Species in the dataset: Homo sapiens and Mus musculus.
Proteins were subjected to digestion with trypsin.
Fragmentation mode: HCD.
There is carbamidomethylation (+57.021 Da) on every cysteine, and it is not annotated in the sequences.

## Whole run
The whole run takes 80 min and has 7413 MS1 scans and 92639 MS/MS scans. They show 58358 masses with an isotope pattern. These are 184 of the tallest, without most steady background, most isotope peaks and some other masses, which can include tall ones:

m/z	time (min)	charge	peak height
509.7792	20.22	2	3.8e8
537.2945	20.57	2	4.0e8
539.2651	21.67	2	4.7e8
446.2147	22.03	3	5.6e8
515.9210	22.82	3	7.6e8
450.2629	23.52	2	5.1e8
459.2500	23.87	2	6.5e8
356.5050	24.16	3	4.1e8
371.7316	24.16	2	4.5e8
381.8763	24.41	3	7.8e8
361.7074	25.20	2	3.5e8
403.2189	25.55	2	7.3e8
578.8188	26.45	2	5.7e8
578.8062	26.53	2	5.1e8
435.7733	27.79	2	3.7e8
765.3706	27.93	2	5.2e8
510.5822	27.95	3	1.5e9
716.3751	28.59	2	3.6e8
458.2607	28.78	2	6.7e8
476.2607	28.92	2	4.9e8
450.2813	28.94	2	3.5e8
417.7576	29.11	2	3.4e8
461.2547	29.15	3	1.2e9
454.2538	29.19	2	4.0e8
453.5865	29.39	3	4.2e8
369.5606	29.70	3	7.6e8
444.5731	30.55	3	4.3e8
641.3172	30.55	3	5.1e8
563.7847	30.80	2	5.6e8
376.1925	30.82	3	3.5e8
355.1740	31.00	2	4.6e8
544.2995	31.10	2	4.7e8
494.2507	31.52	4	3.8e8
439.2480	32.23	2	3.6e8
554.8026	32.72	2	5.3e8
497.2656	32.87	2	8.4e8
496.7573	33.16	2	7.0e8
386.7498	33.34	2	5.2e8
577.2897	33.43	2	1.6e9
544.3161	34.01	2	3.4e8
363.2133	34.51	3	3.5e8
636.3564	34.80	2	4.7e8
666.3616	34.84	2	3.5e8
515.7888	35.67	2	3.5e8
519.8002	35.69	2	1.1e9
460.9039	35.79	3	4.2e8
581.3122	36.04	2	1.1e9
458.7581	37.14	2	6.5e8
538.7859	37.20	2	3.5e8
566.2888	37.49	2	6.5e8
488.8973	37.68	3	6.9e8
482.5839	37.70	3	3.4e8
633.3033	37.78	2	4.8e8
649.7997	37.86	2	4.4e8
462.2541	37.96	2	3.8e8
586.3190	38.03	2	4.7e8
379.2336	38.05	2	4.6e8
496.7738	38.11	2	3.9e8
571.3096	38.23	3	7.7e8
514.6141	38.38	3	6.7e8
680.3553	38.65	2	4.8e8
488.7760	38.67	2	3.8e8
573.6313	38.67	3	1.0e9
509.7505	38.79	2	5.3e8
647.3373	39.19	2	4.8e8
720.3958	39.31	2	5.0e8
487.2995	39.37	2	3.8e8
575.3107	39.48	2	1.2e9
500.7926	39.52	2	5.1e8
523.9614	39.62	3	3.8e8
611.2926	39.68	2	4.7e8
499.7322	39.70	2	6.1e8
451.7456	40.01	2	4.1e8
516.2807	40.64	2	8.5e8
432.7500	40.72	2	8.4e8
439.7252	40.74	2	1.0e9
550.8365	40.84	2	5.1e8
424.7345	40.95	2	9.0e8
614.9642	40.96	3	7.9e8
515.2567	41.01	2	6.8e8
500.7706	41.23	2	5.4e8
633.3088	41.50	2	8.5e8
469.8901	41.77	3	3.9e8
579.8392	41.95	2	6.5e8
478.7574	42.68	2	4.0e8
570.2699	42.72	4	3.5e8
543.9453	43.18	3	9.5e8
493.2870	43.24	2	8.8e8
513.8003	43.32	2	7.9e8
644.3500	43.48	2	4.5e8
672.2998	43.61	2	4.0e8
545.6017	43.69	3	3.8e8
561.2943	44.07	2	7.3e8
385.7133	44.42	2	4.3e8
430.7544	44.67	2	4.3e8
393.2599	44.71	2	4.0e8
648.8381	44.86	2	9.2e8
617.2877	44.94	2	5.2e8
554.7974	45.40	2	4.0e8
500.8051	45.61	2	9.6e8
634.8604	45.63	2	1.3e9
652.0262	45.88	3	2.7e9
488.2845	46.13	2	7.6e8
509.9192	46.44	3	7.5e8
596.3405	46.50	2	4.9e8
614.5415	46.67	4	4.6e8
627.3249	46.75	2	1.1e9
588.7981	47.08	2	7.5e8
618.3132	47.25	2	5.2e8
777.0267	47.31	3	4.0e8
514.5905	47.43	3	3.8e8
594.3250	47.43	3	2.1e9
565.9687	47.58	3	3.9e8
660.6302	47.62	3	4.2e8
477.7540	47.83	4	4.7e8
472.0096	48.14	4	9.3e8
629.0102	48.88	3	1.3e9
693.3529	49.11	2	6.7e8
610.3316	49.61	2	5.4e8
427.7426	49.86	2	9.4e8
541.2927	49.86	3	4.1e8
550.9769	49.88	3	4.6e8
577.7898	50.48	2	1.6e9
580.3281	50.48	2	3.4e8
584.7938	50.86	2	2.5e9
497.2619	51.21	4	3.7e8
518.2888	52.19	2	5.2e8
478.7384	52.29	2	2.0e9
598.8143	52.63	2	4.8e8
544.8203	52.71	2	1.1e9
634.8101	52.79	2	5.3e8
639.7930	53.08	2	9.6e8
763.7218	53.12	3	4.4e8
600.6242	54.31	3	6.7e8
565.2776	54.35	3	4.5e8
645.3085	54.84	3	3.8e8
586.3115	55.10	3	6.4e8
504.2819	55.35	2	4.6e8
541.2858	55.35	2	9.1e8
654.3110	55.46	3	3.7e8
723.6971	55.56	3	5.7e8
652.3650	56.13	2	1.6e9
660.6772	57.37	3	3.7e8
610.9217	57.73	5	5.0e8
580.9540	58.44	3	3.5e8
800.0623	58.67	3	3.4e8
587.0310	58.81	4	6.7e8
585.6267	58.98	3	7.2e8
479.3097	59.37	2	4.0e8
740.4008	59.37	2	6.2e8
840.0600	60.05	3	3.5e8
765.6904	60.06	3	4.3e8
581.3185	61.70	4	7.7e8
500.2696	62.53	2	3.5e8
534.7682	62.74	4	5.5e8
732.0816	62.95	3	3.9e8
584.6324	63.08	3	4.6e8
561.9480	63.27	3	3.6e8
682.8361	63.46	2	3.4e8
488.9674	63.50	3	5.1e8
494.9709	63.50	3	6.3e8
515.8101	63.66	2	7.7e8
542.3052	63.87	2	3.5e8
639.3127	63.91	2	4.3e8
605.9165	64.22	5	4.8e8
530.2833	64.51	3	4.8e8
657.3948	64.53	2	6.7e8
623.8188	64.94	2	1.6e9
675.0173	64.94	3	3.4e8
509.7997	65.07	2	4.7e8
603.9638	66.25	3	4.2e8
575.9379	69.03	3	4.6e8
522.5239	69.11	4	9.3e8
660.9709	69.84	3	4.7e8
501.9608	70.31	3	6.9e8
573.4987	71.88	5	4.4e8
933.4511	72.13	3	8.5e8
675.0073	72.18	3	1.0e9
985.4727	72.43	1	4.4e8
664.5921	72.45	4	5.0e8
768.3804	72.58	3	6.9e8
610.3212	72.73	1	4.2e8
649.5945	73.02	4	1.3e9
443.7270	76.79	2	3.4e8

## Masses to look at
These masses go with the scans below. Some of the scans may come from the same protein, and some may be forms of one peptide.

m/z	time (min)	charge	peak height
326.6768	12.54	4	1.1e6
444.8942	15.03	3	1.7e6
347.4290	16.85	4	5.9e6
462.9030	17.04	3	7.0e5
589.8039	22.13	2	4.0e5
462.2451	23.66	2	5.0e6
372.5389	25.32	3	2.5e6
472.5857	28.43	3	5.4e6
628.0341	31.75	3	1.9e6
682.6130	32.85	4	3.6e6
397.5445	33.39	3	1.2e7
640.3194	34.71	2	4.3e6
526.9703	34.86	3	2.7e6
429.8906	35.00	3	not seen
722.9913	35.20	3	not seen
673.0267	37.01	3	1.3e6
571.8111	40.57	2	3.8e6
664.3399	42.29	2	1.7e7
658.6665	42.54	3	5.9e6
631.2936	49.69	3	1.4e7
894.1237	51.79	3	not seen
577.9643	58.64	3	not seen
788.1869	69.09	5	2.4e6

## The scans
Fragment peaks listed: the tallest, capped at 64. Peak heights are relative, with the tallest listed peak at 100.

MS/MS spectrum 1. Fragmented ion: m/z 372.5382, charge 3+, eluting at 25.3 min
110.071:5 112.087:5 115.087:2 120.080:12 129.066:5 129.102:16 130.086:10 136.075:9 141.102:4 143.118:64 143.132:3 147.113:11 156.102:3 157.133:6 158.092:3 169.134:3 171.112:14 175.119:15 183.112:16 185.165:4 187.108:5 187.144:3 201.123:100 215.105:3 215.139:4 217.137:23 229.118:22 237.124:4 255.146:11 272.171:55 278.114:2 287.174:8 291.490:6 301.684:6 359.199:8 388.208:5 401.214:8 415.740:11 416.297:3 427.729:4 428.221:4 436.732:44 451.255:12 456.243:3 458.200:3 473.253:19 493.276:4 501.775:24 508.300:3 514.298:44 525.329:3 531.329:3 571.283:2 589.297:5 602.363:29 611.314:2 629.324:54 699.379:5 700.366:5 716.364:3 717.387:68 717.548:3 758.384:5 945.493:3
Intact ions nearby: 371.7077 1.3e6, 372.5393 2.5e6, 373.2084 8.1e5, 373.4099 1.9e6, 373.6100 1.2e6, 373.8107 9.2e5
Peptide: AVDIDGERIK, probability 0.99
Ion assignments:
110.071 5 ?
112.087 5 immonium R-NH3
115.087 2 ?
120.080 12 ?
129.066 5 ?
129.102 16 y1-H2O+
130.086 10 y1-NH3+
136.075 9 ?
141.102 4 ?
143.118 64 a2+
143.132 3 ?
147.113 11 y1+
156.102 3 ?
157.133 6 ?
158.092 3 ?
169.134 3 ?
171.112 14 b2+
175.119 15 ?
183.112 16 ?
185.165 4 ?
187.108 5 ?
187.144 3 ?
201.123 100 ?
215.105 3 ?
215.139 4 ?
217.137 23 ?
229.118 22 ?
237.124 4 ?
255.146 11 ?
272.171 55 ?
278.114 2 ?
287.174 8 ?
291.490 6 ?
301.684 6 y5++
359.199 8 y6++
388.208 5 ?
401.214 8 ?
415.740 11 y7++
416.297 3 y3+
427.729 4 ?
428.221 4 ?
436.732 44 ?
451.255 12 ?
456.243 3 ?
458.200 3 internal DGER
473.253 19 y8++
493.276 4 ?
501.775 24 ?
508.300 3 ?
514.298 44 ?
525.329 3 ?
531.329 3 ?
571.283 2 ?
589.297 5 ?
602.363 29 y5+
611.314 2 ?
629.324 54 ?
699.379 5 y6-H2O+
700.366 5 y6-NH3+
716.364 3 ?
717.387 68 y6+
717.548 3 ?
758.384 5 ?
945.493 3 y8+

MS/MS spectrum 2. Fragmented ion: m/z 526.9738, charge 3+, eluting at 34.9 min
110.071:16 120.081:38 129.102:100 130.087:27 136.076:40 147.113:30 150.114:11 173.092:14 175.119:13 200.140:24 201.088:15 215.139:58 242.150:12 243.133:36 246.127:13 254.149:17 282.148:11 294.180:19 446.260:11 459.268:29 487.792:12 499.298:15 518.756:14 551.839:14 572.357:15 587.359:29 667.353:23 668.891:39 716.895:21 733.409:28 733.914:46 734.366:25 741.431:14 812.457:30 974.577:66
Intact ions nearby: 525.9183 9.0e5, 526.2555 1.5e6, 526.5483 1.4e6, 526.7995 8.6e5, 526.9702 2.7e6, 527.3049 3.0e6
Peptide: IEYAKPTRLNVFK, probability 0.90
Ion assignments:
110.071 16 ?
120.081 38 immonium F
129.102 100 y1-H2O+
130.087 27 y1-NH3+
136.076 40 immonium Y
147.113 30 y1+
150.114 11 ?
173.092 14 ?
175.119 13 ?
200.140 24 internal AK
201.088 15 ?
215.139 58 a2+
242.150 12 ?
243.133 36 b2+
246.127 13 ?
254.149 17 y4++
282.148 11 ?
294.180 19 y2+
446.260 11 y11+++
459.268 29 ?
487.792 12 y8++
499.298 15 ?
518.756 14 ?
551.839 14 y9++
572.357 15 ?
587.359 29 y10++
667.353 23 ?
668.891 39 y11++
716.895 21 b12++
733.409 28 y12++
733.914 46 y12++ M+1
734.366 25 ?
741.431 14 ?
812.457 30 ?
974.577 66 y8+

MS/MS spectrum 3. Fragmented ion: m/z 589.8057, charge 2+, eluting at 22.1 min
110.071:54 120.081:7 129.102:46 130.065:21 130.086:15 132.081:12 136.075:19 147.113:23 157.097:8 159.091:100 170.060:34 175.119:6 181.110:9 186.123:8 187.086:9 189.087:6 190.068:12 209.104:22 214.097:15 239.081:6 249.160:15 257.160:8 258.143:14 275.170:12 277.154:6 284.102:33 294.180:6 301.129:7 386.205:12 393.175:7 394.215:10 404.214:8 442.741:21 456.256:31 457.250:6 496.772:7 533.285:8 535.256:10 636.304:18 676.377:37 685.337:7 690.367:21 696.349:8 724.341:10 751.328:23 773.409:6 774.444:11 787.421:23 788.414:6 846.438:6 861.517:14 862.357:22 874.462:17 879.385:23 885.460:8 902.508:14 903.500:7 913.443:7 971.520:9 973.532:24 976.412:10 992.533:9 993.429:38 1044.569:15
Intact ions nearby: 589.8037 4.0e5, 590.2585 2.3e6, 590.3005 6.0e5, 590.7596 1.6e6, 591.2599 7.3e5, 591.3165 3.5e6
Peptide: HKVEPMYFK, probability 0.90
Ion assignments:
110.071 54 immonium H
120.081 7 immonium F
129.102 46 y1-H2O+
130.065 21 ?
130.086 15 y1-NH3+
132.081 12 ?
136.075 19 immonium Y
147.113 23 y1+
157.097 8 ?
159.091 100 ?
170.060 34 ?
175.119 6 ?
181.110 9 ?
186.123 8 ?
187.086 9 ?
189.087 6 ?
190.068 12 ?
209.104 22 ?
214.097 15 ?
239.081 6 ?
249.160 15 ?
257.160 8 ?
258.143 14 ?
275.170 12 ?
277.154 6 y2-NH3+
284.102 33 ?
294.180 6 y2+
301.129 7 ?
386.205 12 ?
393.175 7 ?
394.215 10 ?
404.214 8 ?
442.741 21 ?
456.256 31 ?
457.250 6 ?
496.772 7 ?
533.285 8 ?
535.256 10 ?
636.304 18 ?
676.377 37 ?
685.337 7 y5+
690.367 21 ?
696.349 8 ?
724.341 10 ?
751.328 23 ?
773.409 6 ?
774.444 11 ?
787.421 23 ?
788.414 6 ?
846.438 6 ?
861.517 14 ?
862.357 22 ?
874.462 17 ?
879.385 23 ?
885.460 8 ?
902.508 14 ?
903.500 7 ?
913.443 7 y7+
971.520 9 ?
973.532 24 ?
976.412 10 ?
992.533 9 ?
993.429 38 ?
1044.569 15 ?
Probably mixed in: WNQDTMEQK [z=2] - y2+ 275.170, b2+ 301.129, y3+ 404.214, y4+ 535.256, y5+ 636.304, y6+ 751.328, y7+ 879.385, y8+ 993.429

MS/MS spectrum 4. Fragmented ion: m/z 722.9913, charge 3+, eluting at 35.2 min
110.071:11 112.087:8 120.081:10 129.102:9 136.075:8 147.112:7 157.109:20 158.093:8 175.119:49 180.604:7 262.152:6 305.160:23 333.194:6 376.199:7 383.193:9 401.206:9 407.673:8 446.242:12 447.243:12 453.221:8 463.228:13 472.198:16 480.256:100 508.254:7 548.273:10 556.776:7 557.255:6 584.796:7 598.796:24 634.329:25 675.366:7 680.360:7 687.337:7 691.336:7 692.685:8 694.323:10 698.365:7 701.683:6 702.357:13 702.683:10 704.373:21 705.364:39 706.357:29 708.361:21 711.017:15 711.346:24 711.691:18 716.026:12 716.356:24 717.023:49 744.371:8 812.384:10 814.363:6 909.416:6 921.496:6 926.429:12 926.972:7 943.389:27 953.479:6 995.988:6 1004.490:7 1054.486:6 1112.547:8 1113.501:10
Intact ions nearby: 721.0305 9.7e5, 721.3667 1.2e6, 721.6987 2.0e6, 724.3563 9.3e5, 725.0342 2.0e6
Peptide: RHEDFEEVAQNTYTNADK, probability 0.90
Ion assignments:
110.071 11 immonium H
112.087 8 immonium R-NH3
120.081 10 immonium F
129.102 9 y1-H2O+
136.075 8 immonium Y
147.112 7 y1+
157.109 20 ?
158.093 8 ?
175.119 49 ?
180.604 7 ?
262.152 6 ?
305.160 23 ?
333.194 6 ?
376.199 7 ?
383.193 9 ?
401.206 9 ?
407.673 8 b6++
446.242 12 ?
447.243 12 ?
453.221 8 ?
463.228 13 ?
472.198 16 b7++
480.256 100 ?
508.254 7 ?
548.273 10 y5+
556.776 7 ?
557.255 6 b9++
584.796 7 ?
598.796 24 ?
634.329 25 ?
675.366 7 ?
680.360 7 ?
687.337 7 ?
691.336 7 ?
692.685 8 ?
694.323 10 ?
698.365 7 ?
701.683 6 ?
702.357 13 ?
702.683 10 ?
704.373 21 ?
705.364 39 ?
706.357 29 ?
708.361 21 ?
711.017 15 ?
711.346 24 y6+
711.691 18 ?
716.026 12 ?
716.356 24 ?
717.023 49 ?
744.371 8 ?
812.384 10 y7+
814.363 6 b6+
909.416 6 y8-NH3+
921.496 6 ?
926.429 12 y8+
926.972 7 ?
943.389 27 b7+
953.479 6 ?
995.988 6 ?
1004.490 7 ?
1054.486 6 y9+
1112.547 8 ?
1113.501 10 b9+

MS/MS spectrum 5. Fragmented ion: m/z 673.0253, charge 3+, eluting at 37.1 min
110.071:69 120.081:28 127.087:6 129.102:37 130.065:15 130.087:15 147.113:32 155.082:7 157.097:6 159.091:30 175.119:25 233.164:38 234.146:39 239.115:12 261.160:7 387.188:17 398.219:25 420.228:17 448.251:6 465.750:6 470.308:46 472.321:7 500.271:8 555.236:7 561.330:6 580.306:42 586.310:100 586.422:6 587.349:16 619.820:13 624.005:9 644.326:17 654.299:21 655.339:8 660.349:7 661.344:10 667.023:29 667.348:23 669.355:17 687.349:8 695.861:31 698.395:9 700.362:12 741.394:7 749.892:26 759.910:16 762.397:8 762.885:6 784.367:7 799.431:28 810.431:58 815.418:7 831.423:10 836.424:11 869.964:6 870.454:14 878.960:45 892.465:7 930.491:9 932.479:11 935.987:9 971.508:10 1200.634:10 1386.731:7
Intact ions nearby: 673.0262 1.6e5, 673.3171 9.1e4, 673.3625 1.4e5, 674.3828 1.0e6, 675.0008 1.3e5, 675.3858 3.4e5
Peptide: FIHTKPNRFEEVVWSK, probability 0.99
Ion assignments:
110.071 69 immonium H
120.081 28 immonium F
127.087 6 ?
129.102 37 y1-H2O+
130.065 15 ?
130.087 15 y1-NH3+
147.113 32 y1+
155.082 7 ?
157.097 6 ?
159.091 30 immonium W
175.119 25 ?
233.164 38 a2+
234.146 39 y2+
239.115 12 internal HT
261.160 7 b2+
387.188 17 ?
398.219 25 b3+
420.228 17 y3+
448.251 6 ?
465.750 6 ?
470.308 46 ?
472.321 7 ?
500.271 8 ?
555.236 7 ?
561.330 6 ?
580.306 42 ?
586.310 100 y14+++
586.422 6 ?
587.349 16 ?
619.820 13 ?
624.005 9 y15+++
644.326 17 ?
654.299 21 ?
655.339 8 ?
660.349 7 ?
661.344 10 ?
667.023 29 precursor-H2O+++
667.348 23 precursor-NH3+++
669.355 17 ?
687.349 8 y11-NH3++
695.861 31 y11++
698.395 9 ?
700.362 12 b11++
741.394 7 ?
749.892 26 b12++
759.910 16 y12++
762.397 8 ?
762.885 6 ?
784.367 7 ?
799.431 28 b13++
810.431 58 y13++
815.418 7 ?
831.423 10 ?
836.424 11 ?
869.964 6 y14-H2O++
870.454 14 y14-NH3++
878.960 45 y14++
892.465 7 b14++
930.491 9 ?
932.479 11 ?
935.987 9 b15++
971.508 10 ?
1200.634 10 ?
1386.731 7 ?

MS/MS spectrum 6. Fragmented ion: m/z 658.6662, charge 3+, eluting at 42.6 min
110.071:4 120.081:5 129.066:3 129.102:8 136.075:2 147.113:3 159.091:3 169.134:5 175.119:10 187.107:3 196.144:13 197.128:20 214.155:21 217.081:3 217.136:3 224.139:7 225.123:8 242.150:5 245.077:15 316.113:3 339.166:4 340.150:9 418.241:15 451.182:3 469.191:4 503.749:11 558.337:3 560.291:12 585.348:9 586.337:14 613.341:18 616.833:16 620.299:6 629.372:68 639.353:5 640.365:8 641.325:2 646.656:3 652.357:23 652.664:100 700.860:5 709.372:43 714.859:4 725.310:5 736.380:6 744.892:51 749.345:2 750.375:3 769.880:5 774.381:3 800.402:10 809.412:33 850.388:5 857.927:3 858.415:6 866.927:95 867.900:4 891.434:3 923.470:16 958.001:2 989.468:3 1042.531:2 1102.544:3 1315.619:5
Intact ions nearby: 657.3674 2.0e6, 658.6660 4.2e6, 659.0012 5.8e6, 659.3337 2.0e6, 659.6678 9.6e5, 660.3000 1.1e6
Peptide: QLDEANALLRTESDTAAR, probability 0.99
Ion assignments:
110.071 4 ?
120.081 5 ?
129.066 3 ?
129.102 8 ?
136.075 2 ?
147.113 3 ?
159.091 3 ?
169.134 5 ?
175.119 10 y1+
187.107 3 ?
196.144 13 ?
197.128 20 ?
214.155 21 a2+
217.081 3 internal ES
217.136 3 ?
224.139 7 b2-H2O+
225.123 8 b2-NH3+
242.150 5 b2+
245.077 15 internal DE
316.113 3 internal DEA
339.166 4 b3-H2O+
340.150 9 b3-NH3+
418.241 15 y4+
451.182 3 ?
469.191 4 b4-NH3+
503.749 11 y9++
558.337 3 ?
560.291 12 y10++
585.348 9 ?
586.337 14 ?
613.341 18 ?
616.833 16 y11++
620.299 6 y6+
629.372 68 ?
639.353 5 ?
640.365 8 ?
641.325 2 ?
646.656 3 ?
652.357 23 y12++
652.664 100 precursor-H2O+++
700.860 5 y13-NH3++
709.372 43 y13++
714.859 4 ?
725.310 5 b7-NH3+
736.380 6 y14-NH3++
744.892 51 y14++
749.345 2 y7+
750.375 3 ?
769.880 5 b14-H2O++
774.381 3 ?
800.402 10 y15-H2O++
809.412 33 y15++
850.388 5 y8+
857.927 3 y16-H2O++
858.415 6 y16-NH3++
866.927 95 y16++
867.900 4 ?
891.434 3 b17-H2O++
923.470 16 y17++
958.001 2 ?
989.468 3 y9-NH3+
1042.531 2 ?
1102.544 3 y10-NH3+
1315.619 5 ?

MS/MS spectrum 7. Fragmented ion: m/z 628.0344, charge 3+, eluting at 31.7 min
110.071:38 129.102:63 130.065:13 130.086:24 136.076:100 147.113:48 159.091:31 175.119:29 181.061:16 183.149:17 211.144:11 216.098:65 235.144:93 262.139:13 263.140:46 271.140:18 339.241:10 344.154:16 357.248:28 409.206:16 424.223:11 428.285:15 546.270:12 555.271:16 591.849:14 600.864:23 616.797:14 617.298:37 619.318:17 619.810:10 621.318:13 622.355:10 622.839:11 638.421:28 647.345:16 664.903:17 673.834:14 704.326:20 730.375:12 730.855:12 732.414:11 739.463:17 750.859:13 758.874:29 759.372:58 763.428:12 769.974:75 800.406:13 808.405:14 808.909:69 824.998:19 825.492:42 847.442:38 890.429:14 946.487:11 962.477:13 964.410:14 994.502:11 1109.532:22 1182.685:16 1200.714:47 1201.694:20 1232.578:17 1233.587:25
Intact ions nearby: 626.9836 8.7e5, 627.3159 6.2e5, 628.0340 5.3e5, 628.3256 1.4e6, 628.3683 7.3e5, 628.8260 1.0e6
Peptide: SQQPLKPQVHTPIAPIK, probability 0.99
Ion assignments:
110.071 38 immonium H
129.102 63 y1-H2O+
130.065 13 ?
130.086 24 y1-NH3+
136.076 100 ?
147.113 48 y1+
159.091 31 ?
175.119 29 ?
181.061 16 ?
183.149 17 ?
211.144 11 ?
216.098 65 b2+
235.144 93 ?
262.139 13 ?
263.140 46 ?
271.140 18 ?
339.241 10 ?
344.154 16 b3+
357.248 28 y3+
409.206 16 ?
424.223 11 ?
428.285 15 y4+
546.270 12 ?
555.271 16 ?
591.849 14 y11-H2O++
600.864 23 y11++
616.797 14 ?
617.298 37 ?
619.318 17 ?
619.810 10 ?
621.318 13 ?
622.355 10 precursor-NH3+++
622.839 11 b11++
638.421 28 y6+
647.345 16 ?
664.903 17 y12++
673.834 14 ?
704.326 20 ?
730.375 12 ?
730.855 12 ?
732.414 11 ?
739.463 17 y7+
750.859 13 ?
758.874 29 ?
759.372 58 ?
763.428 12 b14++
769.974 75 y14++
800.406 13 ?
808.405 14 ?
808.909 69 ?
824.998 19 y15-H2O++
825.492 42 y15-NH3++
847.442 38 ?
890.429 14 ?
946.487 11 ?
962.477 13 ?
964.410 14 ?
994.502 11 ?
1109.532 22 ?
1182.685 16 y11-H2O+
1200.714 47 y11+
1201.694 20 ?
1232.578 17 ?
1233.587 25 ?
Probably mixed in: HRPDLIDFDK [z=2] - y2+ 262.139, y3+ 409.206, b6+ 732.414, b7+ 847.442, y8+ 962.477, b8+ 994.502, b9+ 1109.532

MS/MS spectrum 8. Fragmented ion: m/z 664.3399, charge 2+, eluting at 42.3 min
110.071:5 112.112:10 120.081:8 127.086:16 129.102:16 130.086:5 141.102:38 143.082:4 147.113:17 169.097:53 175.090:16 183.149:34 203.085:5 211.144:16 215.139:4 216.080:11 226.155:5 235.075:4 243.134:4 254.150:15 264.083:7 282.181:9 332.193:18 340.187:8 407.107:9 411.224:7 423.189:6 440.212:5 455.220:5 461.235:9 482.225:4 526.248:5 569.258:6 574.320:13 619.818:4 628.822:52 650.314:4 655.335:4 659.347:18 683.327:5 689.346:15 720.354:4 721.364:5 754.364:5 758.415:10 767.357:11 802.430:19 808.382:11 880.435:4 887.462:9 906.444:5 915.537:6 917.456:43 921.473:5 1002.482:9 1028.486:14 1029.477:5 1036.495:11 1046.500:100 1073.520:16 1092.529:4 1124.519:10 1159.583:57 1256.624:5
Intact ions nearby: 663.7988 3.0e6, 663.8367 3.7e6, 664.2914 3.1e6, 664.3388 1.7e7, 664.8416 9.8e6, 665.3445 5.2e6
Peptide: APIEDLDLEGQK, probability 0.99
Ion assignments:
110.071 5 ?
112.112 10 ?
120.081 8 ?
127.086 16 ?
129.102 16 y1-H2O+
130.086 5 y1-NH3+
141.102 38 a2+
143.082 4 ?
147.113 17 y1+
169.097 53 b2+
175.090 16 ?
183.149 34 internal PI-CO
203.085 5 ?
211.144 16 internal PI
215.139 4 internal IE-CO
216.080 11 ?
226.155 5 ?
235.075 4 ?
243.134 4 internal IE
254.150 15 ?
264.083 7 ?
282.181 9 b3+
332.193 18 y3+
340.187 8 internal PIE
407.107 9 ?
411.224 7 b4+
423.189 6 ?
440.212 5 ?
455.220 5 ?
461.235 9 y4+
482.225 4 ?
526.248 5 b5+
569.258 6 ?
574.320 13 y5+
619.818 4 y11-H2O++
628.822 52 y11++
650.314 4 ?
655.335 4 precursor-H2O++
659.347 18 ?
683.327 5 internal PIEDLD
689.346 15 y6+
720.354 4 ?
721.364 5 ?
754.364 5 b7+
758.415 10 ?
767.357 11 ?
802.430 19 y7+
808.382 11 ?
880.435 4 ?
887.462 9 ?
906.444 5 ?
915.537 6 ?
917.456 43 y8+
921.473 5 ?
1002.482 9 ?
1028.486 14 y9-H2O+
1029.477 5 y9-NH3+
1036.495 11 ?
1046.500 100 y9+
1073.520 16 ?
1092.529 4 ?
1124.519 10 ?
1159.583 57 y10+
1256.624 5 ?
Probably mixed in: CMDLSASAMDVK [z=2] - b3+ 407.107, y6+ 650.314, y8+ 808.382, y9+ 921.473, y10+ 1036.495

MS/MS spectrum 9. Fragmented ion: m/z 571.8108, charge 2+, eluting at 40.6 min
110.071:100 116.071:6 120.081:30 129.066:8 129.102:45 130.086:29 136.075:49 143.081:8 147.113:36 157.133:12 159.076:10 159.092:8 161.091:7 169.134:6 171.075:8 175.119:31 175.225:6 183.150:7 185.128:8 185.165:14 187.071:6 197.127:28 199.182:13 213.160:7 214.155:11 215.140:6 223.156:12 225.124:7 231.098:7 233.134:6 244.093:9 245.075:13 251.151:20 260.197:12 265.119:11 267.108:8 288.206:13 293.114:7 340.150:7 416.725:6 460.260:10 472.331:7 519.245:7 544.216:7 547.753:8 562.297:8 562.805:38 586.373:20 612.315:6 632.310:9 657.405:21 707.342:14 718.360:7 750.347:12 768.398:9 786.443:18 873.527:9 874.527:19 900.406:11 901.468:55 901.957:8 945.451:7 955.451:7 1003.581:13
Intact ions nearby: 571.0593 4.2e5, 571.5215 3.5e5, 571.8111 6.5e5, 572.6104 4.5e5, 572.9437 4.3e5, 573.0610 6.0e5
Peptide: QLDEANALLR, probability 0.99
Ion assignments:
110.071 100 ?
116.071 6 ?
120.081 30 ?
129.066 8 ?
129.102 45 ?
130.086 29 ?
136.075 49 ?
143.081 8 ?
147.113 36 ?
157.133 12 ?
159.076 10 ?
159.092 8 ?
161.091 7 ?
169.134 6 ?
171.075 8 ?
175.119 31 y1+
175.225 6 ?
183.150 7 ?
185.128 8 ?
185.165 14 ?
187.071 6 ?
197.127 28 ?
199.182 13 ?
213.160 7 ?
214.155 11 a2+
215.140 6 ?
223.156 12 ?
225.124 7 b2-NH3+
231.098 7 ?
233.134 6 ?
244.093 9 ?
245.075 13 ?
251.151 20 ?
260.197 12 ?
265.119 11 ?
267.108 8 ?
288.206 13 y2+
293.114 7 ?
340.150 7 b3-NH3+
416.725 6 ?
460.260 10 ?
472.331 7 y4+
519.245 7 ?
544.216 7 ?
547.753 8 ?
562.297 8 ?
562.805 38 precursor-H2O++
586.373 20 y5+
612.315 6 ?
632.310 9 ?
657.405 21 y6+
707.342 14 ?
718.360 7 ?
750.347 12 ?
768.398 9 ?
786.443 18 y7+
873.527 9 ?
874.527 19 ?
900.406 11 ?
901.468 55 y8+
901.957 8 ?
945.451 7 ?
955.451 7 ?
1003.581 13 ?

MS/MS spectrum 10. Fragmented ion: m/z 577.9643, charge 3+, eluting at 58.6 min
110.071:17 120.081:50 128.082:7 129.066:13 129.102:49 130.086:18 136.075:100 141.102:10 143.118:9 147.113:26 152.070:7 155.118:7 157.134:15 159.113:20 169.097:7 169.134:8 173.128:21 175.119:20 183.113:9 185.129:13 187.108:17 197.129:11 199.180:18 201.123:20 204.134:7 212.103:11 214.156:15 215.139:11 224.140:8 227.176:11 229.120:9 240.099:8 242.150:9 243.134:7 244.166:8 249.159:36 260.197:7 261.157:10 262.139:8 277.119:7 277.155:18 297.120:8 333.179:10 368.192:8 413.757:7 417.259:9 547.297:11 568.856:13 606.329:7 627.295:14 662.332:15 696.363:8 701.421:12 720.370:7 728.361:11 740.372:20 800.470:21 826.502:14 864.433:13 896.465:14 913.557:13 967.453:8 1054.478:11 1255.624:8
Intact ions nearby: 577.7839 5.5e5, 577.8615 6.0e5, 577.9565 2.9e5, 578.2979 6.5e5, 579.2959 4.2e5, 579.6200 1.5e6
Peptide: LYTVDYLSNM(ox)VGGRK, probability 0.90
Ion assignments:
110.071 17 ?
120.081 50 ?
128.082 7 ?
129.066 13 ?
129.102 49 y1-H2O+
130.086 18 y1-NH3+
136.075 100 immonium Y
141.102 10 ?
143.118 9 ?
147.113 26 y1+
152.070 7 ?
155.118 7 ?
157.134 15 ?
159.113 20 ?
169.097 7 ?
169.134 8 ?
173.128 21 ?
175.119 20 ?
183.113 9 ?
185.129 13 ?
187.108 17 ?
197.129 11 ?
199.180 18 ?
201.123 20 ?
204.134 7 ?
212.103 11 ?
214.156 15 ?
215.139 11 ?
224.140 8 ?
227.176 11 ?
229.120 9 ?
240.099 8 ?
242.150 9 ?
243.134 7 ?
244.166 8 ?
249.159 36 a2+
260.197 7 ?
261.157 10 ?
262.139 8 ?
277.119 7 ?
277.155 18 b2+
297.120 8 ?
333.179 10 ?
368.192 8 ?
413.757 7 ?
417.259 9 y4+
547.297 11 ?
568.856 13 ?
606.329 7 ?
627.295 14 ?
662.332 15 ?
696.363 8 y13-CH4SO++
701.421 12 ?
720.370 7 ?
728.361 11 y13++
740.372 20 ?
800.470 21 ?
826.502 14 ?
864.433 13 y8+
896.465 14 ?
913.557 13 ?
967.453 8 ?
1054.478 11 ?
1255.624 8 y11+

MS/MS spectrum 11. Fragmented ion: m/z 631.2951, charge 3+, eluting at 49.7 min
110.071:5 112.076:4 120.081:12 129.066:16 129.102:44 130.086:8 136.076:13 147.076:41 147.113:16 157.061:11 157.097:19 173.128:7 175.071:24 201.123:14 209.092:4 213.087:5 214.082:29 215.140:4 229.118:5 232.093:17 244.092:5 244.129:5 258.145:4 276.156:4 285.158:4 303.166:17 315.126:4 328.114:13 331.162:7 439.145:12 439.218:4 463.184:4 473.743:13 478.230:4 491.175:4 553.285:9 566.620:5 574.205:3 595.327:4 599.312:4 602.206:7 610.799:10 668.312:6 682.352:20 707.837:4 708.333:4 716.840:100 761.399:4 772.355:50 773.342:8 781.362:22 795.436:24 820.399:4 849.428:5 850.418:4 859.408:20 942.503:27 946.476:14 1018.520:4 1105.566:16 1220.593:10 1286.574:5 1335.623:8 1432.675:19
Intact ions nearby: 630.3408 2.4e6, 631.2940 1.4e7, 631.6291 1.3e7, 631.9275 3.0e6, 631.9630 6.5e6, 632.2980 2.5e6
Peptide: SSGVEPDDYFLSRYEK, probability 0.99
Ion assignments:
110.071 5 ?
112.076 4 ?
120.081 12 immonium F
129.066 16 ?
129.102 44 y1-H2O+
130.086 8 y1-NH3+
136.076 13 immonium Y
147.076 41 a2+
147.113 16 y1+
157.061 11 b2-H2O+
157.097 19 internal GV
173.128 7 internal LS-CO
175.071 24 b2+
201.123 14 internal LS
209.092 4 ?
213.087 5 internal PD
214.082 29 b3-H2O+
215.140 4 ?
229.118 5 internal VE
232.093 17 b3+
244.092 5 ?
244.129 5 internal SGV
258.145 4 y2-H2O+
276.156 4 y2+
285.158 4 ?
303.166 17 a4+
315.126 4 ?
328.114 13 internal PDD
331.162 7 b4+
439.145 12 ?
439.218 4 y3+
463.184 4 ?
473.743 13 ?
478.230 4 ?
491.175 4 internal PDDY
553.285 9 y8++
566.620 5 ?
574.205 3 ?
595.327 4 ?
599.312 4 ?
602.206 7 ?
610.799 10 y9++
668.312 6 y10++
682.352 20 y5+
707.837 4 y11-H2O++
708.333 4 y11-NH3++
716.840 100 y11++
761.399 4 ?
772.355 50 y12-H2O++
773.342 8 ?
781.362 22 y12++
795.436 24 y6+
820.399 4 ?
849.428 5 ?
850.418 4 ?
859.408 20 y14++
942.503 27 y7+
946.476 14 ?
1018.520 4 ?
1105.566 16 y8+
1220.593 10 y9+
1286.574 5 ?
1335.623 8 y10+
1432.675 19 y11+

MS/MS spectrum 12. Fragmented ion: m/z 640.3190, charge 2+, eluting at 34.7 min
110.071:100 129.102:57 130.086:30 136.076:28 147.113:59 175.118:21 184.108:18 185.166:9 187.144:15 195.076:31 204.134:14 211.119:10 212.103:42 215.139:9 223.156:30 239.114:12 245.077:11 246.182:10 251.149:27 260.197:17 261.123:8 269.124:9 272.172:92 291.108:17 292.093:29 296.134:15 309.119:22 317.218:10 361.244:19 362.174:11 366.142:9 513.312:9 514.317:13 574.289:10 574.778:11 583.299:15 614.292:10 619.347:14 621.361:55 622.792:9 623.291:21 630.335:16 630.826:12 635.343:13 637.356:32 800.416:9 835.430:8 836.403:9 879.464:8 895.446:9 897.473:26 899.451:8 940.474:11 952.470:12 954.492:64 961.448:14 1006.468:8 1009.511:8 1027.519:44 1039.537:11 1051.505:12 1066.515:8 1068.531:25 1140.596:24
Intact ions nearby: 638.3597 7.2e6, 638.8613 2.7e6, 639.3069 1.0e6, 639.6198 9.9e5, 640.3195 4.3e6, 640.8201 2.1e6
Peptide: NPNGPYP(ox)YTLK, probability 0.60; else NPNGP(ox)YPYTLK, probability 0.10
The doubt is over which residue is modified.
Ion assignments, taking the likeliest candidate:
110.071 100 ?
129.102 57 y1-H2O+
130.086 30 y1-NH3+
136.076 28 immonium Y
147.113 59 y1+
175.118 21 ?
184.108 18 a2+
185.166 9 ?
187.144 15 ?
195.076 31 b2-NH3+
204.134 14 ?
211.119 10 ?
212.103 42 b2+
215.139 9 ?
223.156 30 ?
239.114 12 ?
245.077 11 ?
246.182 10 ?
251.149 27 ?
260.197 17 y2+
261.123 8 ?
269.124 9 internal PNG
272.172 92 ?
291.108 17 ?
292.093 29 ?
296.134 15 ?
309.119 22 b3-NH3+
317.218 10 ?
361.244 19 y3+
362.174 11 ?
366.142 9 b4-NH3+
513.312 9 ?
514.317 13 ?
574.289 10 y10-H2O++
574.778 11 y10-NH3++
583.299 15 y10++
614.292 10 ?
619.347 14 y5-H2O+
621.361 55 ?
622.792 9 ?
623.291 21 ?
630.335 16 ?
630.826 12 ?
635.343 13 ?
637.356 32 y5+
800.416 9 y6+
835.430 8 ?
836.403 9 ?
879.464 8 y7-H2O+
895.446 9 ?
897.473 26 y7+
899.451 8 ?
940.474 11 ?
952.470 12 ?
954.492 64 y8+
961.448 14 ?
1006.468 8 ?
1009.511 8 ?
1027.519 44 ?
1039.537 11 ?
1051.505 12 y9-NH3+
1066.515 8 ?
1068.531 25 y9+
1140.596 24 ?

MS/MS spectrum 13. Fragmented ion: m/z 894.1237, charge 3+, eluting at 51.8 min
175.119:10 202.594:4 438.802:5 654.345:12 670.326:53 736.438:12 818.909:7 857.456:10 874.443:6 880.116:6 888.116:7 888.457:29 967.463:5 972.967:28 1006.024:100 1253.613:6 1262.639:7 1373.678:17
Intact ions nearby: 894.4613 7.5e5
Peptide: RGGGVGADPAEALRPACPPDYTLALR, probability 0.60
Ion assignments:
175.119 10 y1+
202.594 4 ?
438.802 5 ?
654.345 12 b14++
670.326 53 b8+
736.438 12 y6+
818.909 7 ?
857.456 10 y15++
874.443 6 ?
880.116 6 ?
888.116 7 precursor-H2O+++
888.457 29 precursor-NH3+++
967.463 5 b11+
972.967 28 b20++
1006.024 100 y18++
1253.613 6 b25++
1262.639 7 y25++
1373.678 17 y12+

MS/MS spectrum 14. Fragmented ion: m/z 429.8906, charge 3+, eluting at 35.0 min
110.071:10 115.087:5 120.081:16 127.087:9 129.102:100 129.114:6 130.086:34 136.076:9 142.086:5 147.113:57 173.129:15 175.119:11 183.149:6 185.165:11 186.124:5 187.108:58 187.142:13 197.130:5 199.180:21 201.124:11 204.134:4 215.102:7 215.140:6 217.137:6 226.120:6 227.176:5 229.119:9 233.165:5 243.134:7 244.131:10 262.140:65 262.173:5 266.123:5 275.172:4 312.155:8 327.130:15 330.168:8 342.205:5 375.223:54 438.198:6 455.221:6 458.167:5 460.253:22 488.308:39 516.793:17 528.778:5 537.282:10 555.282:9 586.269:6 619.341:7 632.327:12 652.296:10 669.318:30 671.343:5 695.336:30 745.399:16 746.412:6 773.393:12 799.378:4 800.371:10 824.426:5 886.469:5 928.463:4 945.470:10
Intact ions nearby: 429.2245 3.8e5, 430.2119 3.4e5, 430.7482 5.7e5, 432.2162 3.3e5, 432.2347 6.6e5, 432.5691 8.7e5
Peptide: DVKPDNMLLDK, probability 0.99
Ion assignments:
110.071 10 ?
115.087 5 ?
120.081 16 ?
127.087 9 ?
129.102 100 y1-H2O+
129.114 6 ?
130.086 34 y1-NH3+
136.076 9 ?
142.086 5 ?
147.113 57 y1+
173.129 15 ?
175.119 11 ?
183.149 6 ?
185.165 11 ?
186.124 5 ?
187.108 58 a2+
187.142 13 ?
197.130 5 ?
199.180 21 internal LL-CO
201.124 11 internal LD-CO
204.134 4 ?
215.102 7 b2+
215.140 6 ?
217.137 6 ?
226.120 6 ?
227.176 5 internal LL
229.119 9 internal LD
233.165 5 ?
243.134 7 ?
244.131 10 y2-H2O+
262.140 65 y2+
262.173 5 ?
266.123 5 ?
275.172 4 ?
312.155 8 ?
327.130 15 internal PDN
330.168 8 ?
342.205 5 internal LLD
375.223 54 y3+
438.198 6 ?
455.221 6 internal KPDN
458.167 5 internal PDNM
460.253 22 ?
488.308 39 y4+
516.793 17 ?
528.778 5 y9-NH3++
537.282 10 y9++
555.282 9 b5+
586.269 6 ?
619.341 7 y5+
632.327 12 ?
652.296 10 b6-NH3+
669.318 30 b6+
671.343 5 ?
695.336 30 ?
745.399 16 ?
746.412 6 ?
773.393 12 ?
799.378 4 ?
800.371 10 b7+
824.426 5 ?
886.469 5 ?
928.463 4 ?
945.470 10 y8+

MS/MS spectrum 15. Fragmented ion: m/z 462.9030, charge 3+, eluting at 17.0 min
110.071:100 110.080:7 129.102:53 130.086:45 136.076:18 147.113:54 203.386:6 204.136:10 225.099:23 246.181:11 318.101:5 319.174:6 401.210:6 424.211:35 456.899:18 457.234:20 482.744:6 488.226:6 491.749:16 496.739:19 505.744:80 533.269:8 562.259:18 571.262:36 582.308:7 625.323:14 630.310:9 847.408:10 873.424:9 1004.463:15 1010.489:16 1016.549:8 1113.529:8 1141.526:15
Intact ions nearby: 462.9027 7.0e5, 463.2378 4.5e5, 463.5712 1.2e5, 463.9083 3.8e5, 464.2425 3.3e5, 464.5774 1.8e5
Peptide: HSHSRIEYMVK, probability 0.99
Ion assignments:
110.071 100 immonium H
110.080 7 ?
129.102 53 y1-H2O+
130.086 45 y1-NH3+
136.076 18 immonium Y
147.113 54 y1+
203.386 6 ?
204.136 10 ?
225.099 23 b2+
246.181 11 y2+
318.101 5 ?
319.174 6 ?
401.210 6 ?
424.211 35 b7++
456.899 18 precursor-H2O+++
457.234 20 precursor-NH3+++
482.744 6 ?
488.226 6 ?
491.749 16 ?
496.739 19 b8-H2O++
505.744 80 b8++
533.269 8 ?
562.259 18 b9-H2O++
571.262 36 b9++
582.308 7 ?
625.323 14 y10++
630.310 9 ?
847.408 10 b7+
873.424 9 ?
1004.463 15 ?
1010.489 16 b8+
1016.549 8 ?
1113.529 8 a9+
1141.526 15 b9+

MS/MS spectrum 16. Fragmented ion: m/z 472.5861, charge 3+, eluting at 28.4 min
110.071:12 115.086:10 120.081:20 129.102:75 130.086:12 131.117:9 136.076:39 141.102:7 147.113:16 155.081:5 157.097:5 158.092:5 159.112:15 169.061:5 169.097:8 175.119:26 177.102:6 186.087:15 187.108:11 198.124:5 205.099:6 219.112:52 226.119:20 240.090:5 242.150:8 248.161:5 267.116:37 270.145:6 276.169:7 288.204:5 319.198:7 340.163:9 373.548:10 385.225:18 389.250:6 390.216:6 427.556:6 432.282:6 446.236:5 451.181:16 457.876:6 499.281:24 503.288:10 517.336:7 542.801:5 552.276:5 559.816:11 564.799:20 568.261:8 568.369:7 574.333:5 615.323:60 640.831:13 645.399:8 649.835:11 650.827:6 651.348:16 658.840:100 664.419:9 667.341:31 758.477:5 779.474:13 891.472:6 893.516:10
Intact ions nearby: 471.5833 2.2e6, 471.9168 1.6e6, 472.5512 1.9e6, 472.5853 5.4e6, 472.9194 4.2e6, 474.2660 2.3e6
Peptide: VSTMLDRLHSTR, probability 0.99
Ion assignments:
110.071 12 immonium H
115.086 10 ?
120.081 20 ?
129.102 75 ?
130.086 12 ?
131.117 9 ?
136.076 39 ?
141.102 7 ?
147.113 16 ?
155.081 5 ?
157.097 5 ?
158.092 5 y1-NH3+
159.112 15 a2+
169.061 5 ?
169.097 8 b2-H2O+
175.119 26 y1+
177.102 6 ?
186.087 15 ?
187.108 11 b2+
198.124 5 ?
205.099 6 ?
219.112 52 ?
226.119 20 ?
240.090 5 ?
242.150 8 ?
248.161 5 ?
267.116 37 ?
270.145 6 b3-H2O+
276.169 7 y2+
288.204 5 ?
319.198 7 ?
340.163 9 ?
373.548 10 ?
385.225 18 y6++
389.250 6 ?
390.216 6 ?
427.556 6 ?
432.282 6 ?
446.236 5 ?
451.181 16 ?
457.876 6 ?
499.281 24 y8++
503.288 10 ?
517.336 7 ?
542.801 5 ?
552.276 5 ?
559.816 11 ?
564.799 20 y9++
568.261 8 ?
568.369 7 ?
574.333 5 ?
615.323 60 y10++
640.831 13 ?
645.399 8 ?
649.835 11 y11-H2O++
650.827 6 ?
651.348 16 ?
658.840 100 y11++
664.419 9 ?
667.341 31 ?
758.477 5 ?
779.474 13 ?
891.472 6 ?
893.516 10 ?
Probably mixed in: YMPQNPHIIATK [z=3] - y1+ 147.113, y2+ 248.161, y3+ 319.198, y4+ 432.282, y7+ 779.474, y8+ 893.516

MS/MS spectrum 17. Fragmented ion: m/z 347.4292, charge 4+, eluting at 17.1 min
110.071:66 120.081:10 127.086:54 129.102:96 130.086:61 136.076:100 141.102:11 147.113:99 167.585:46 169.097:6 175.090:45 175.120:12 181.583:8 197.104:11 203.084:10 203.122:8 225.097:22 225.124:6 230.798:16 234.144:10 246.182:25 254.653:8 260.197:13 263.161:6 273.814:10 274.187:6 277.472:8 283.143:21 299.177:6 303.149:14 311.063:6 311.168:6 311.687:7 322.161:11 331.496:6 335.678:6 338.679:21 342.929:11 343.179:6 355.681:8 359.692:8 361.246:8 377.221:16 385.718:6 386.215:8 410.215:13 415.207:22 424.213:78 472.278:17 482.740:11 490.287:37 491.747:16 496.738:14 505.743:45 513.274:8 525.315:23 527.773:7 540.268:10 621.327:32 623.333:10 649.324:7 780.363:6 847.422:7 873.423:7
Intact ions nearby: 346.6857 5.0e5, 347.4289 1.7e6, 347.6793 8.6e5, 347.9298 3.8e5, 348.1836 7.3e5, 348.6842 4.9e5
Same neutral mass as scan 15, at another charge and at about the same time. Shared peaks include scan 15's b2+, b7+, b7++, b8++, y1+ and y2+.
Peptide: HSHSRIEYMVK, probability 0.99
Ion assignments:
110.071 66 immonium H
120.081 10 ?
127.086 54 ?
129.102 96 y1-H2O+
130.086 61 y1-NH3+
136.076 100 immonium Y
141.102 11 ?
147.113 99 y1+
167.585 46 ?
169.097 6 ?
175.090 45 ?
175.120 12 ?
181.583 8 b3++
197.104 11 a2+
203.084 10 ?
203.122 8 ?
225.097 22 b2+
225.124 6 ?
230.798 16 ?
234.144 10 ?
246.182 25 y2+
254.653 8 ?
260.197 13 ?
263.161 6 ?
273.814 10 ?
274.187 6 ?
277.472 8 ?
283.143 21 b7+++
299.177 6 ?
303.149 14 b5++
311.063 6 ?
311.168 6 ?
311.687 7 ?
322.161 11 ?
331.496 6 ?
335.678 6 ?
338.679 21 ?
342.929 11 precursor-H2O++++
343.179 6 precursor-H2O++++ M+1
355.681 8 ?
359.692 8 b6++
361.246 8 ?
377.221 16 y3+
385.718 6 ?
386.215 8 ?
410.215 13 ?
415.207 22 b7-H2O++
424.213 78 b7++
472.278 17 ?
482.740 11 ?
490.287 37 ?
491.747 16 ?
496.738 14 b8-H2O++
505.743 45 b8++
513.274 8 y8++
525.315 23 ?
527.773 7 ?
540.268 10 ?
621.327 32 ?
623.333 10 ?
649.324 7 ?
780.363 6 ?
847.422 7 b7+
873.423 7 ?

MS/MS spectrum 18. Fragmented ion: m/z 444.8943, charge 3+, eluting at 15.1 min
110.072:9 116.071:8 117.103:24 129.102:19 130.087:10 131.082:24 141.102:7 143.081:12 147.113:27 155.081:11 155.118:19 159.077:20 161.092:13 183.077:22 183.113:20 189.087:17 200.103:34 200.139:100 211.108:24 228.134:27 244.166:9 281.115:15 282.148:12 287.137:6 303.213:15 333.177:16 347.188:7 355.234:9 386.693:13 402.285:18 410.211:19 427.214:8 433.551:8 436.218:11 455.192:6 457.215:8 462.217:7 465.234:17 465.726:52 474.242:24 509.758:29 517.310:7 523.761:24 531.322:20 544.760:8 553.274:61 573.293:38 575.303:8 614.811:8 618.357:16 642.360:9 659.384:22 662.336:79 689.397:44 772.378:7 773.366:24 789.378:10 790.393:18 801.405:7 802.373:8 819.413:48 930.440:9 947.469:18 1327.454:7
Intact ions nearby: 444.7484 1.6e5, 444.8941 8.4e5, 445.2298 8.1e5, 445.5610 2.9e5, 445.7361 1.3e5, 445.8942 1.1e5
Peptide: NLSAQCQEVRK, probability 0.99
Ion assignments:
110.072 9 ?
116.071 8 ?
117.103 24 ?
129.102 19 y1-H2O+
130.087 10 y1-NH3+
131.082 24 internal SA-CO
141.102 7 ?
143.081 12 ?
147.113 27 y1+
155.081 11 ?
155.118 19 ?
159.077 20 internal SA
161.092 13 ?
183.077 22 ?
183.113 20 ?
189.087 17 ?
200.103 34 internal AQ
200.139 100 a2+
211.108 24 b2-NH3+
228.134 27 b2+
244.166 9 ?
281.115 15 ?
282.148 12 ?
287.137 6 internal SAQ
303.213 15 y2+
333.177 16 ?
347.188 7 ?
355.234 9 ?
386.693 13 ?
402.285 18 y3+
410.211 19 y6++
427.214 8 ?
433.551 8 ?
436.218 11 ?
455.192 6 ?
457.215 8 ?
462.217 7 ?
465.234 17 y7-H2O++
465.726 52 y7-NH3++
474.242 24 y7++
509.758 29 y8++
517.310 7 ?
523.761 24 ?
531.322 20 y4+
544.760 8 y9-NH3++
553.274 61 y9++
573.293 38 ?
575.303 8 ?
614.811 8 ?
618.357 16 ?
642.360 9 y5-NH3+
659.384 22 y5+
662.336 79 ?
689.397 44 ?
772.378 7 ?
773.366 24 ?
789.378 10 ?
790.393 18 ?
801.405 7 y6-H2O+
802.373 8 ?
819.413 48 y6+
930.440 9 y7-NH3+
947.469 18 y7+
1327.454 7 ?

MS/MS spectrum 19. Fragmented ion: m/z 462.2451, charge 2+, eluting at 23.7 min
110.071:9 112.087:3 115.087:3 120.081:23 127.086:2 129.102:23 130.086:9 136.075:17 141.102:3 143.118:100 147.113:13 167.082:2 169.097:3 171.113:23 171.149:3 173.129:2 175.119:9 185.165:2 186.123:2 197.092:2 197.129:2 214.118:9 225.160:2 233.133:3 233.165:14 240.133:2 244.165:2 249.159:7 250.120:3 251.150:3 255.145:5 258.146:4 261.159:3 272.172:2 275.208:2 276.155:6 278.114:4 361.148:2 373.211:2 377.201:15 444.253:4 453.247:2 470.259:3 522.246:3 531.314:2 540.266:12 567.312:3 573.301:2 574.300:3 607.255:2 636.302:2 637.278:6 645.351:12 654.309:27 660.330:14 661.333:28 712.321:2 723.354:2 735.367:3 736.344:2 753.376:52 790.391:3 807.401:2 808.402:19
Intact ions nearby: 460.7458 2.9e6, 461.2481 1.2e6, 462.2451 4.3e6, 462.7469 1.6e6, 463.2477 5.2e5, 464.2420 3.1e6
Peptide: GIVNYTEK, probability 0.99
Ion assignments:
110.071 9 ?
112.087 3 ?
115.087 3 ?
120.081 23 ?
127.086 2 ?
129.102 23 y1-H2O+
130.086 9 y1-NH3+
136.075 17 immonium Y
141.102 3 ?
143.118 100 a2+
147.113 13 y1+
167.082 2 ?
169.097 3 ?
171.113 23 b2+
171.149 3 ?
173.129 2 ?
175.119 9 ?
185.165 2 ?
186.123 2 internal VN-CO
197.092 2 ?
197.129 2 ?
214.118 9 internal VN
225.160 2 ?
233.133 3 ?
233.165 14 ?
240.133 2 ?
244.165 2 ?
249.159 7 ?
250.120 3 internal NY-CO
251.150 3 ?
255.145 5 ?
258.146 4 y2-H2O+
261.159 3 ?
272.172 2 ?
275.208 2 ?
276.155 6 y2+
278.114 4 internal NY
361.148 2 ?
373.211 2 ?
377.201 15 y3+
444.253 4 ?
453.247 2 ?
470.259 3 ?
522.246 3 ?
531.314 2 ?
540.266 12 y4+
567.312 3 ?
573.301 2 ?
574.300 3 ?
607.255 2 ?
636.302 2 y5-H2O+
637.278 6 y5-NH3+
645.351 12 ?
654.309 27 y5+
660.330 14 ?
661.333 28 ?
712.321 2 ?
723.354 2 ?
735.367 3 y6-H2O+
736.344 2 y6-NH3+
753.376 52 y6+
790.391 3 ?
807.401 2 ?
808.402 19 ?
Probably mixed in: IFSEATPR [z=2] - y1+ 175.119, b2+ 261.159, y2+ 272.172, y4+ 444.253, y5+ 573.301, y6+ 660.330, y7+ 807.401

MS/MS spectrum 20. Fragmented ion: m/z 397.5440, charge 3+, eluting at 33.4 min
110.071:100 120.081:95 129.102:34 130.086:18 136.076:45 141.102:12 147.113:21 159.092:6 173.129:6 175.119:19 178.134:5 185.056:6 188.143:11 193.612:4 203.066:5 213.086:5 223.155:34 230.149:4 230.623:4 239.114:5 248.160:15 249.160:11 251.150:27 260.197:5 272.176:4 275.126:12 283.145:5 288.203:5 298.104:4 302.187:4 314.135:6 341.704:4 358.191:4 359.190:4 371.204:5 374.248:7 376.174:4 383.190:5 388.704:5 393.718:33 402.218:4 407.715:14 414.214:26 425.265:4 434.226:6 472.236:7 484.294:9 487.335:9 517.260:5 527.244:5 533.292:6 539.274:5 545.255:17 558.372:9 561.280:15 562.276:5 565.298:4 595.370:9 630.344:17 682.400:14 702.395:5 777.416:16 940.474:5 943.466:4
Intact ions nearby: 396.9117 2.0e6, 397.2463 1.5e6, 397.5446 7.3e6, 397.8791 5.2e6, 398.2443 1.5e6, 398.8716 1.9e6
Peptide: HIYFIT(-h2o)GETK, probability 0.90
Ion assignments:
110.071 100 immonium H
120.081 95 immonium F
129.102 34 y1-H2O+
130.086 18 y1-NH3+
136.076 45 immonium Y
141.102 12 ?
147.113 21 y1+
159.092 6 ?
173.129 6 ?
175.119 19 ?
178.134 5 ?
185.056 6 ?
188.143 11 ?
193.612 4 ?
203.066 5 ?
213.086 5 ?
223.155 34 a2+
230.149 4 y2-H2O+
230.623 4 ?
239.114 5 ?
248.160 15 y2+
249.160 11 ?
251.150 27 b2+
260.197 5 ?
272.176 4 ?
275.126 12 ?
283.145 5 ?
288.203 5 ?
298.104 4 ?
302.187 4 ?
314.135 6 ?
341.704 4 ?
358.191 4 ?
359.190 4 y3-H2O+
371.204 5 ?
374.248 7 ?
376.174 4 ?
383.190 5 internal IT(-h2o)GE
388.704 5 ?
393.718 33 ?
402.218 4 ?
407.715 14 b7++
414.214 26 b3+
425.265 4 ?
434.226 6 y4+
472.236 7 b8++
484.294 9 ?
487.335 9 ?
517.260 5 y5+
527.244 5 ?
533.292 6 ?
539.274 5 ?
545.255 17 ?
558.372 9 ?
561.280 15 b4+
562.276 5 ?
565.298 4 ?
595.370 9 ?
630.344 17 y6+
682.400 14 ?
702.395 5 ?
777.416 16 y7+
940.474 5 y8+
943.466 4 b8+

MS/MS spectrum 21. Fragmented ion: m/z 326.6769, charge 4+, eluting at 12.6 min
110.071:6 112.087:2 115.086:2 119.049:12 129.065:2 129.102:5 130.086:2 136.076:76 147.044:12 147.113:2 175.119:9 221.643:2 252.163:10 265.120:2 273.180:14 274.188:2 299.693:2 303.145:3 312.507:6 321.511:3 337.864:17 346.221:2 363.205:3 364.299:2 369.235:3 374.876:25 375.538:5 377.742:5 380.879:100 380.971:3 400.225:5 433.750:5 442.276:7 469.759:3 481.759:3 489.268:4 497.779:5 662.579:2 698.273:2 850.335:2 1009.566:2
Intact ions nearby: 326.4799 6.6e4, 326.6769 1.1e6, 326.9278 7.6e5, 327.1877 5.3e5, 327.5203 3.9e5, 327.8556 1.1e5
Peptide: YEQERRPAVR, probability 0.99
Ion assignments:
110.071 6 ?
112.087 2 immonium R-NH3
115.086 2 ?
119.049 12 ?
129.065 2 ?
129.102 5 ?
130.086 2 ?
136.076 76 immonium Y
147.044 12 ?
147.113 2 ?
175.119 9 y1+
221.643 2 y4++
252.163 10 y6+++
265.120 2 a2+
273.180 14 ?
274.188 2 y2+
299.693 2 y5++
303.145 3 ?
312.507 6 ?
321.511 3 ?
337.864 17 y8+++
346.221 2 ?
363.205 3 ?
364.299 2 ?
369.235 3 ?
374.876 25 ?
375.538 5 ?
377.742 5 y6++
380.879 100 y9+++
380.971 3 ?
400.225 5 ?
433.750 5 y7-NH3++
442.276 7 y4+
469.759 3 ?
481.759 3 ?
489.268 4 ?
497.779 5 y8-NH3++
662.579 2 ?
698.273 2 ?
850.335 2 ?
1009.566 2 ?

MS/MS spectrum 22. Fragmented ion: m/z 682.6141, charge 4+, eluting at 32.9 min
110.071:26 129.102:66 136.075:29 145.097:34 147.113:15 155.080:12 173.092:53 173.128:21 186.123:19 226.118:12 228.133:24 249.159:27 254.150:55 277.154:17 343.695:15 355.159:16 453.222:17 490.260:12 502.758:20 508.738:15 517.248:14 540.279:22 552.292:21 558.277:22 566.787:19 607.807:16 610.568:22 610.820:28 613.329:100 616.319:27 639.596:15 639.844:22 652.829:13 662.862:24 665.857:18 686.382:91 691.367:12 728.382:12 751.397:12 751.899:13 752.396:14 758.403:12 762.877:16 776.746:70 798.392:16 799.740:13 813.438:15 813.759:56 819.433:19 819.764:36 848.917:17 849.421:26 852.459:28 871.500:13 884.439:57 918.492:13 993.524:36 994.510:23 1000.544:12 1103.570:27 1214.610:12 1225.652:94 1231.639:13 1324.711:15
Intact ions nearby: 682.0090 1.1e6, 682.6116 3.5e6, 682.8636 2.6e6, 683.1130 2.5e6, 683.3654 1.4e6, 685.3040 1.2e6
Peptide: ATVQGAQHVFQHVVPQEGKPVTNQK, probability 0.99
Ion assignments:
110.071 26 immonium H
129.102 66 y1-H2O+
136.075 29 ?
145.097 34 a2+
147.113 15 y1+
155.080 12 b2-H2O+
173.092 53 b2+
173.128 21 ?
186.123 19 internal GK
226.118 12 internal PQ
228.133 24 internal VQ
249.159 27 ?
254.150 55 b3-H2O+
277.154 17 ?
343.695 15 y6++
355.159 16 internal PQE
453.222 17 ?
490.260 12 y4+
502.758 20 ?
508.738 15 ?
517.248 14 ?
540.279 22 internal PQEGK
552.292 21 ?
558.277 22 ?
566.787 19 ?
607.807 16 ?
610.568 22 ?
610.820 28 ?
613.329 100 y11++
616.319 27 ?
639.596 15 y23++++
639.844 22 y23++++ M+1
652.829 13 b12++
662.862 24 y12++
665.857 18 ?
686.382 91 y6+
691.367 12 y18+++
728.382 12 ?
751.397 12 ?
751.899 13 b14++
752.396 14 b14++ M+1
758.403 12 ?
762.877 16 ?
776.746 70 y21+++
798.392 16 ?
799.740 13 ?
813.438 15 ?
813.759 56 ?
819.433 19 y22+++
819.764 36 y22+++ M+1
848.917 17 ?
849.421 26 ?
852.459 28 y23+++
871.500 13 y8+
884.439 57 ?
918.492 13 y16++
993.524 36 ?
994.510 23 ?
1000.544 12 y9+
1103.570 27 ?
1214.610 12 ?
1225.652 94 y11+
1231.639 13 ?
1324.711 15 y12+

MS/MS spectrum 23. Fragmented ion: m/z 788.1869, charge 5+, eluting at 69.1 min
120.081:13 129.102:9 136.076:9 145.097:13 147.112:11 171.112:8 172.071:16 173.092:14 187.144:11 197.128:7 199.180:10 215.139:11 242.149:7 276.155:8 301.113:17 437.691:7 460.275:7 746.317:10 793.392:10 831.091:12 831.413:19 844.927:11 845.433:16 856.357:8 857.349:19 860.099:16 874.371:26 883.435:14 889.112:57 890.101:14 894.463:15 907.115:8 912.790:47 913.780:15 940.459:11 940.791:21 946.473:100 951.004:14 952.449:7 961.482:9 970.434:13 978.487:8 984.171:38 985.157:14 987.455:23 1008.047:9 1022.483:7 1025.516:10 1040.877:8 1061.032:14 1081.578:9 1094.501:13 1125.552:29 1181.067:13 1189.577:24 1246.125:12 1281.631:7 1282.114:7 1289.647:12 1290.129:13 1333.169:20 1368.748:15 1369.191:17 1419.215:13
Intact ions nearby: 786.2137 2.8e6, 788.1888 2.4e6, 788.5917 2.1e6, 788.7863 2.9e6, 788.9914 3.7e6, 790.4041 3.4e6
Peptide: NGESMLNAGLITASSLQEAEQLQREHEQFQHAIEK, probability 0.98
Ion assignments:
120.081 13 immonium F
129.102 9 y1-H2O+
136.076 9 ?
145.097 13 internal TA-CO
147.112 11 y1+
171.112 8 internal GL
172.071 16 b2+
173.092 14 internal TA
187.144 11 internal IT-CO
197.128 7 internal IT-H2O
199.180 10 ?
215.139 11 internal IT
242.149 7 internal LQ
276.155 8 y2+
301.113 17 b3+
437.691 7 ?
460.275 7 y4+
746.317 10 b7+
793.392 10 y19+++
831.091 12 y20+++
831.413 19 y13-H2O++
844.927 11 ?
845.433 16 ?
856.357 8 b9-H2O+
857.349 19 b9-NH3+
860.099 16 y21+++
874.371 26 b9+
883.435 14 ?
889.112 57 y22+++
890.101 14 ?
894.463 15 ?
907.115 8 ?
912.790 47 y23+++
913.780 15 ?
940.459 11 ?
940.791 21 ?
946.473 100 y24+++
951.004 14 ?
952.449 7 ?
961.482 9 ?
970.434 13 b10-NH3+
978.487 8 ?
984.171 38 y25+++
985.157 14 ?
987.455 23 b10+
1008.047 9 ?
1022.483 7 b28+++
1025.516 10 y16++
1040.877 8 y27+++
1061.032 14 y17++
1081.578 9 ?
1094.501 13 ?
1125.552 29 y18++
1181.067 13 y19-NH3++
1189.577 24 y19++
1246.125 12 y20++
1281.631 7 ?
1282.114 7 ?
1289.647 12 y21++
1290.129 13 ?
1333.169 20 y22++
1368.748 15 ?
1369.191 17 ?
1419.215 13 y24++

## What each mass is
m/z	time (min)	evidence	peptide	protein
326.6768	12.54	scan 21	YEQERRPAVR	Safb
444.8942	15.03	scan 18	NLSAQCQEVRK	Arhgef7
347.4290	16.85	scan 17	HSHSRIEYMVK	Ap1m1
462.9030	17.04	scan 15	HSHSRIEYMVK	Ap1m1
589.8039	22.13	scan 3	HKVEPMYFK	Cygb
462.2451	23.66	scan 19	GIVNYTEK	Prepl
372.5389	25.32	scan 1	AVDIDGERIK	Rab33b
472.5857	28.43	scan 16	VSTMLDRLHSTR	Trio
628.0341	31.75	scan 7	SQQPLKPQVHTPIAPIK	Scyl2
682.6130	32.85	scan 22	ATVQGAQHVFQHVVPQEGKPVTNQK	Blmh
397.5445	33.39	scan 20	HIYFIT(-h2o)GETK	Hsp90aa1
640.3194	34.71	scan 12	NPNGPYP(ox)YTLK (uncertain)	Hnrnpl, if the peptide is right
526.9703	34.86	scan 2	IEYAKPTRLNVFK	Hnrnpl
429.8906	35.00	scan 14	DVKPDNMLLDK	Rock2 (or a close relative)
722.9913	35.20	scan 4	RHEDFEEVAQNTYTNADK	Trio
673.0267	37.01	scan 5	FIHTKPNRFEEVVWSK	Nlgn2
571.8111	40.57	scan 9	QLDEANALLR	Rock2
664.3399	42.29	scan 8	APIEDLDLEGQK	Trio
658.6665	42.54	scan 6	QLDEANALLRTESDTAAR	Rock2
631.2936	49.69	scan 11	SSGVEPDDYFLSRYEK	Exog
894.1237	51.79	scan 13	RGGGVGADPAEALRPACPPDYTLALR (uncertain)	Nlgn2, if the peptide is right
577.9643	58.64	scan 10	LYTVDYLSNM(ox)VGGRK	Blmh
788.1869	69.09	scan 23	NGESMLNAGLITASSLQEAEQLQREHEQFQHAIEK	Trio

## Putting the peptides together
- Scans 4, 8, 16 and 23: 4 peptides of Triple functional domain protein (Trio, Q0KL02). These scans cover residues 270-281, 311-322, 609-626 and 925-959 of its 3102 residues.
- Scans 6, 9 and 14: 3 peptides of Rho-associated protein kinase 2 (Rock2, P70336). These scans cover residues 214-224 and 563-580 of its 1388 residues. 1 of the peptides could also come from a close relative.
- Scans 10 and 22: 2 peptides of Bleomycin hydrolase (Blmh, Q8R016). These scans cover residues 44-68 and 283-297 of its 455 residues.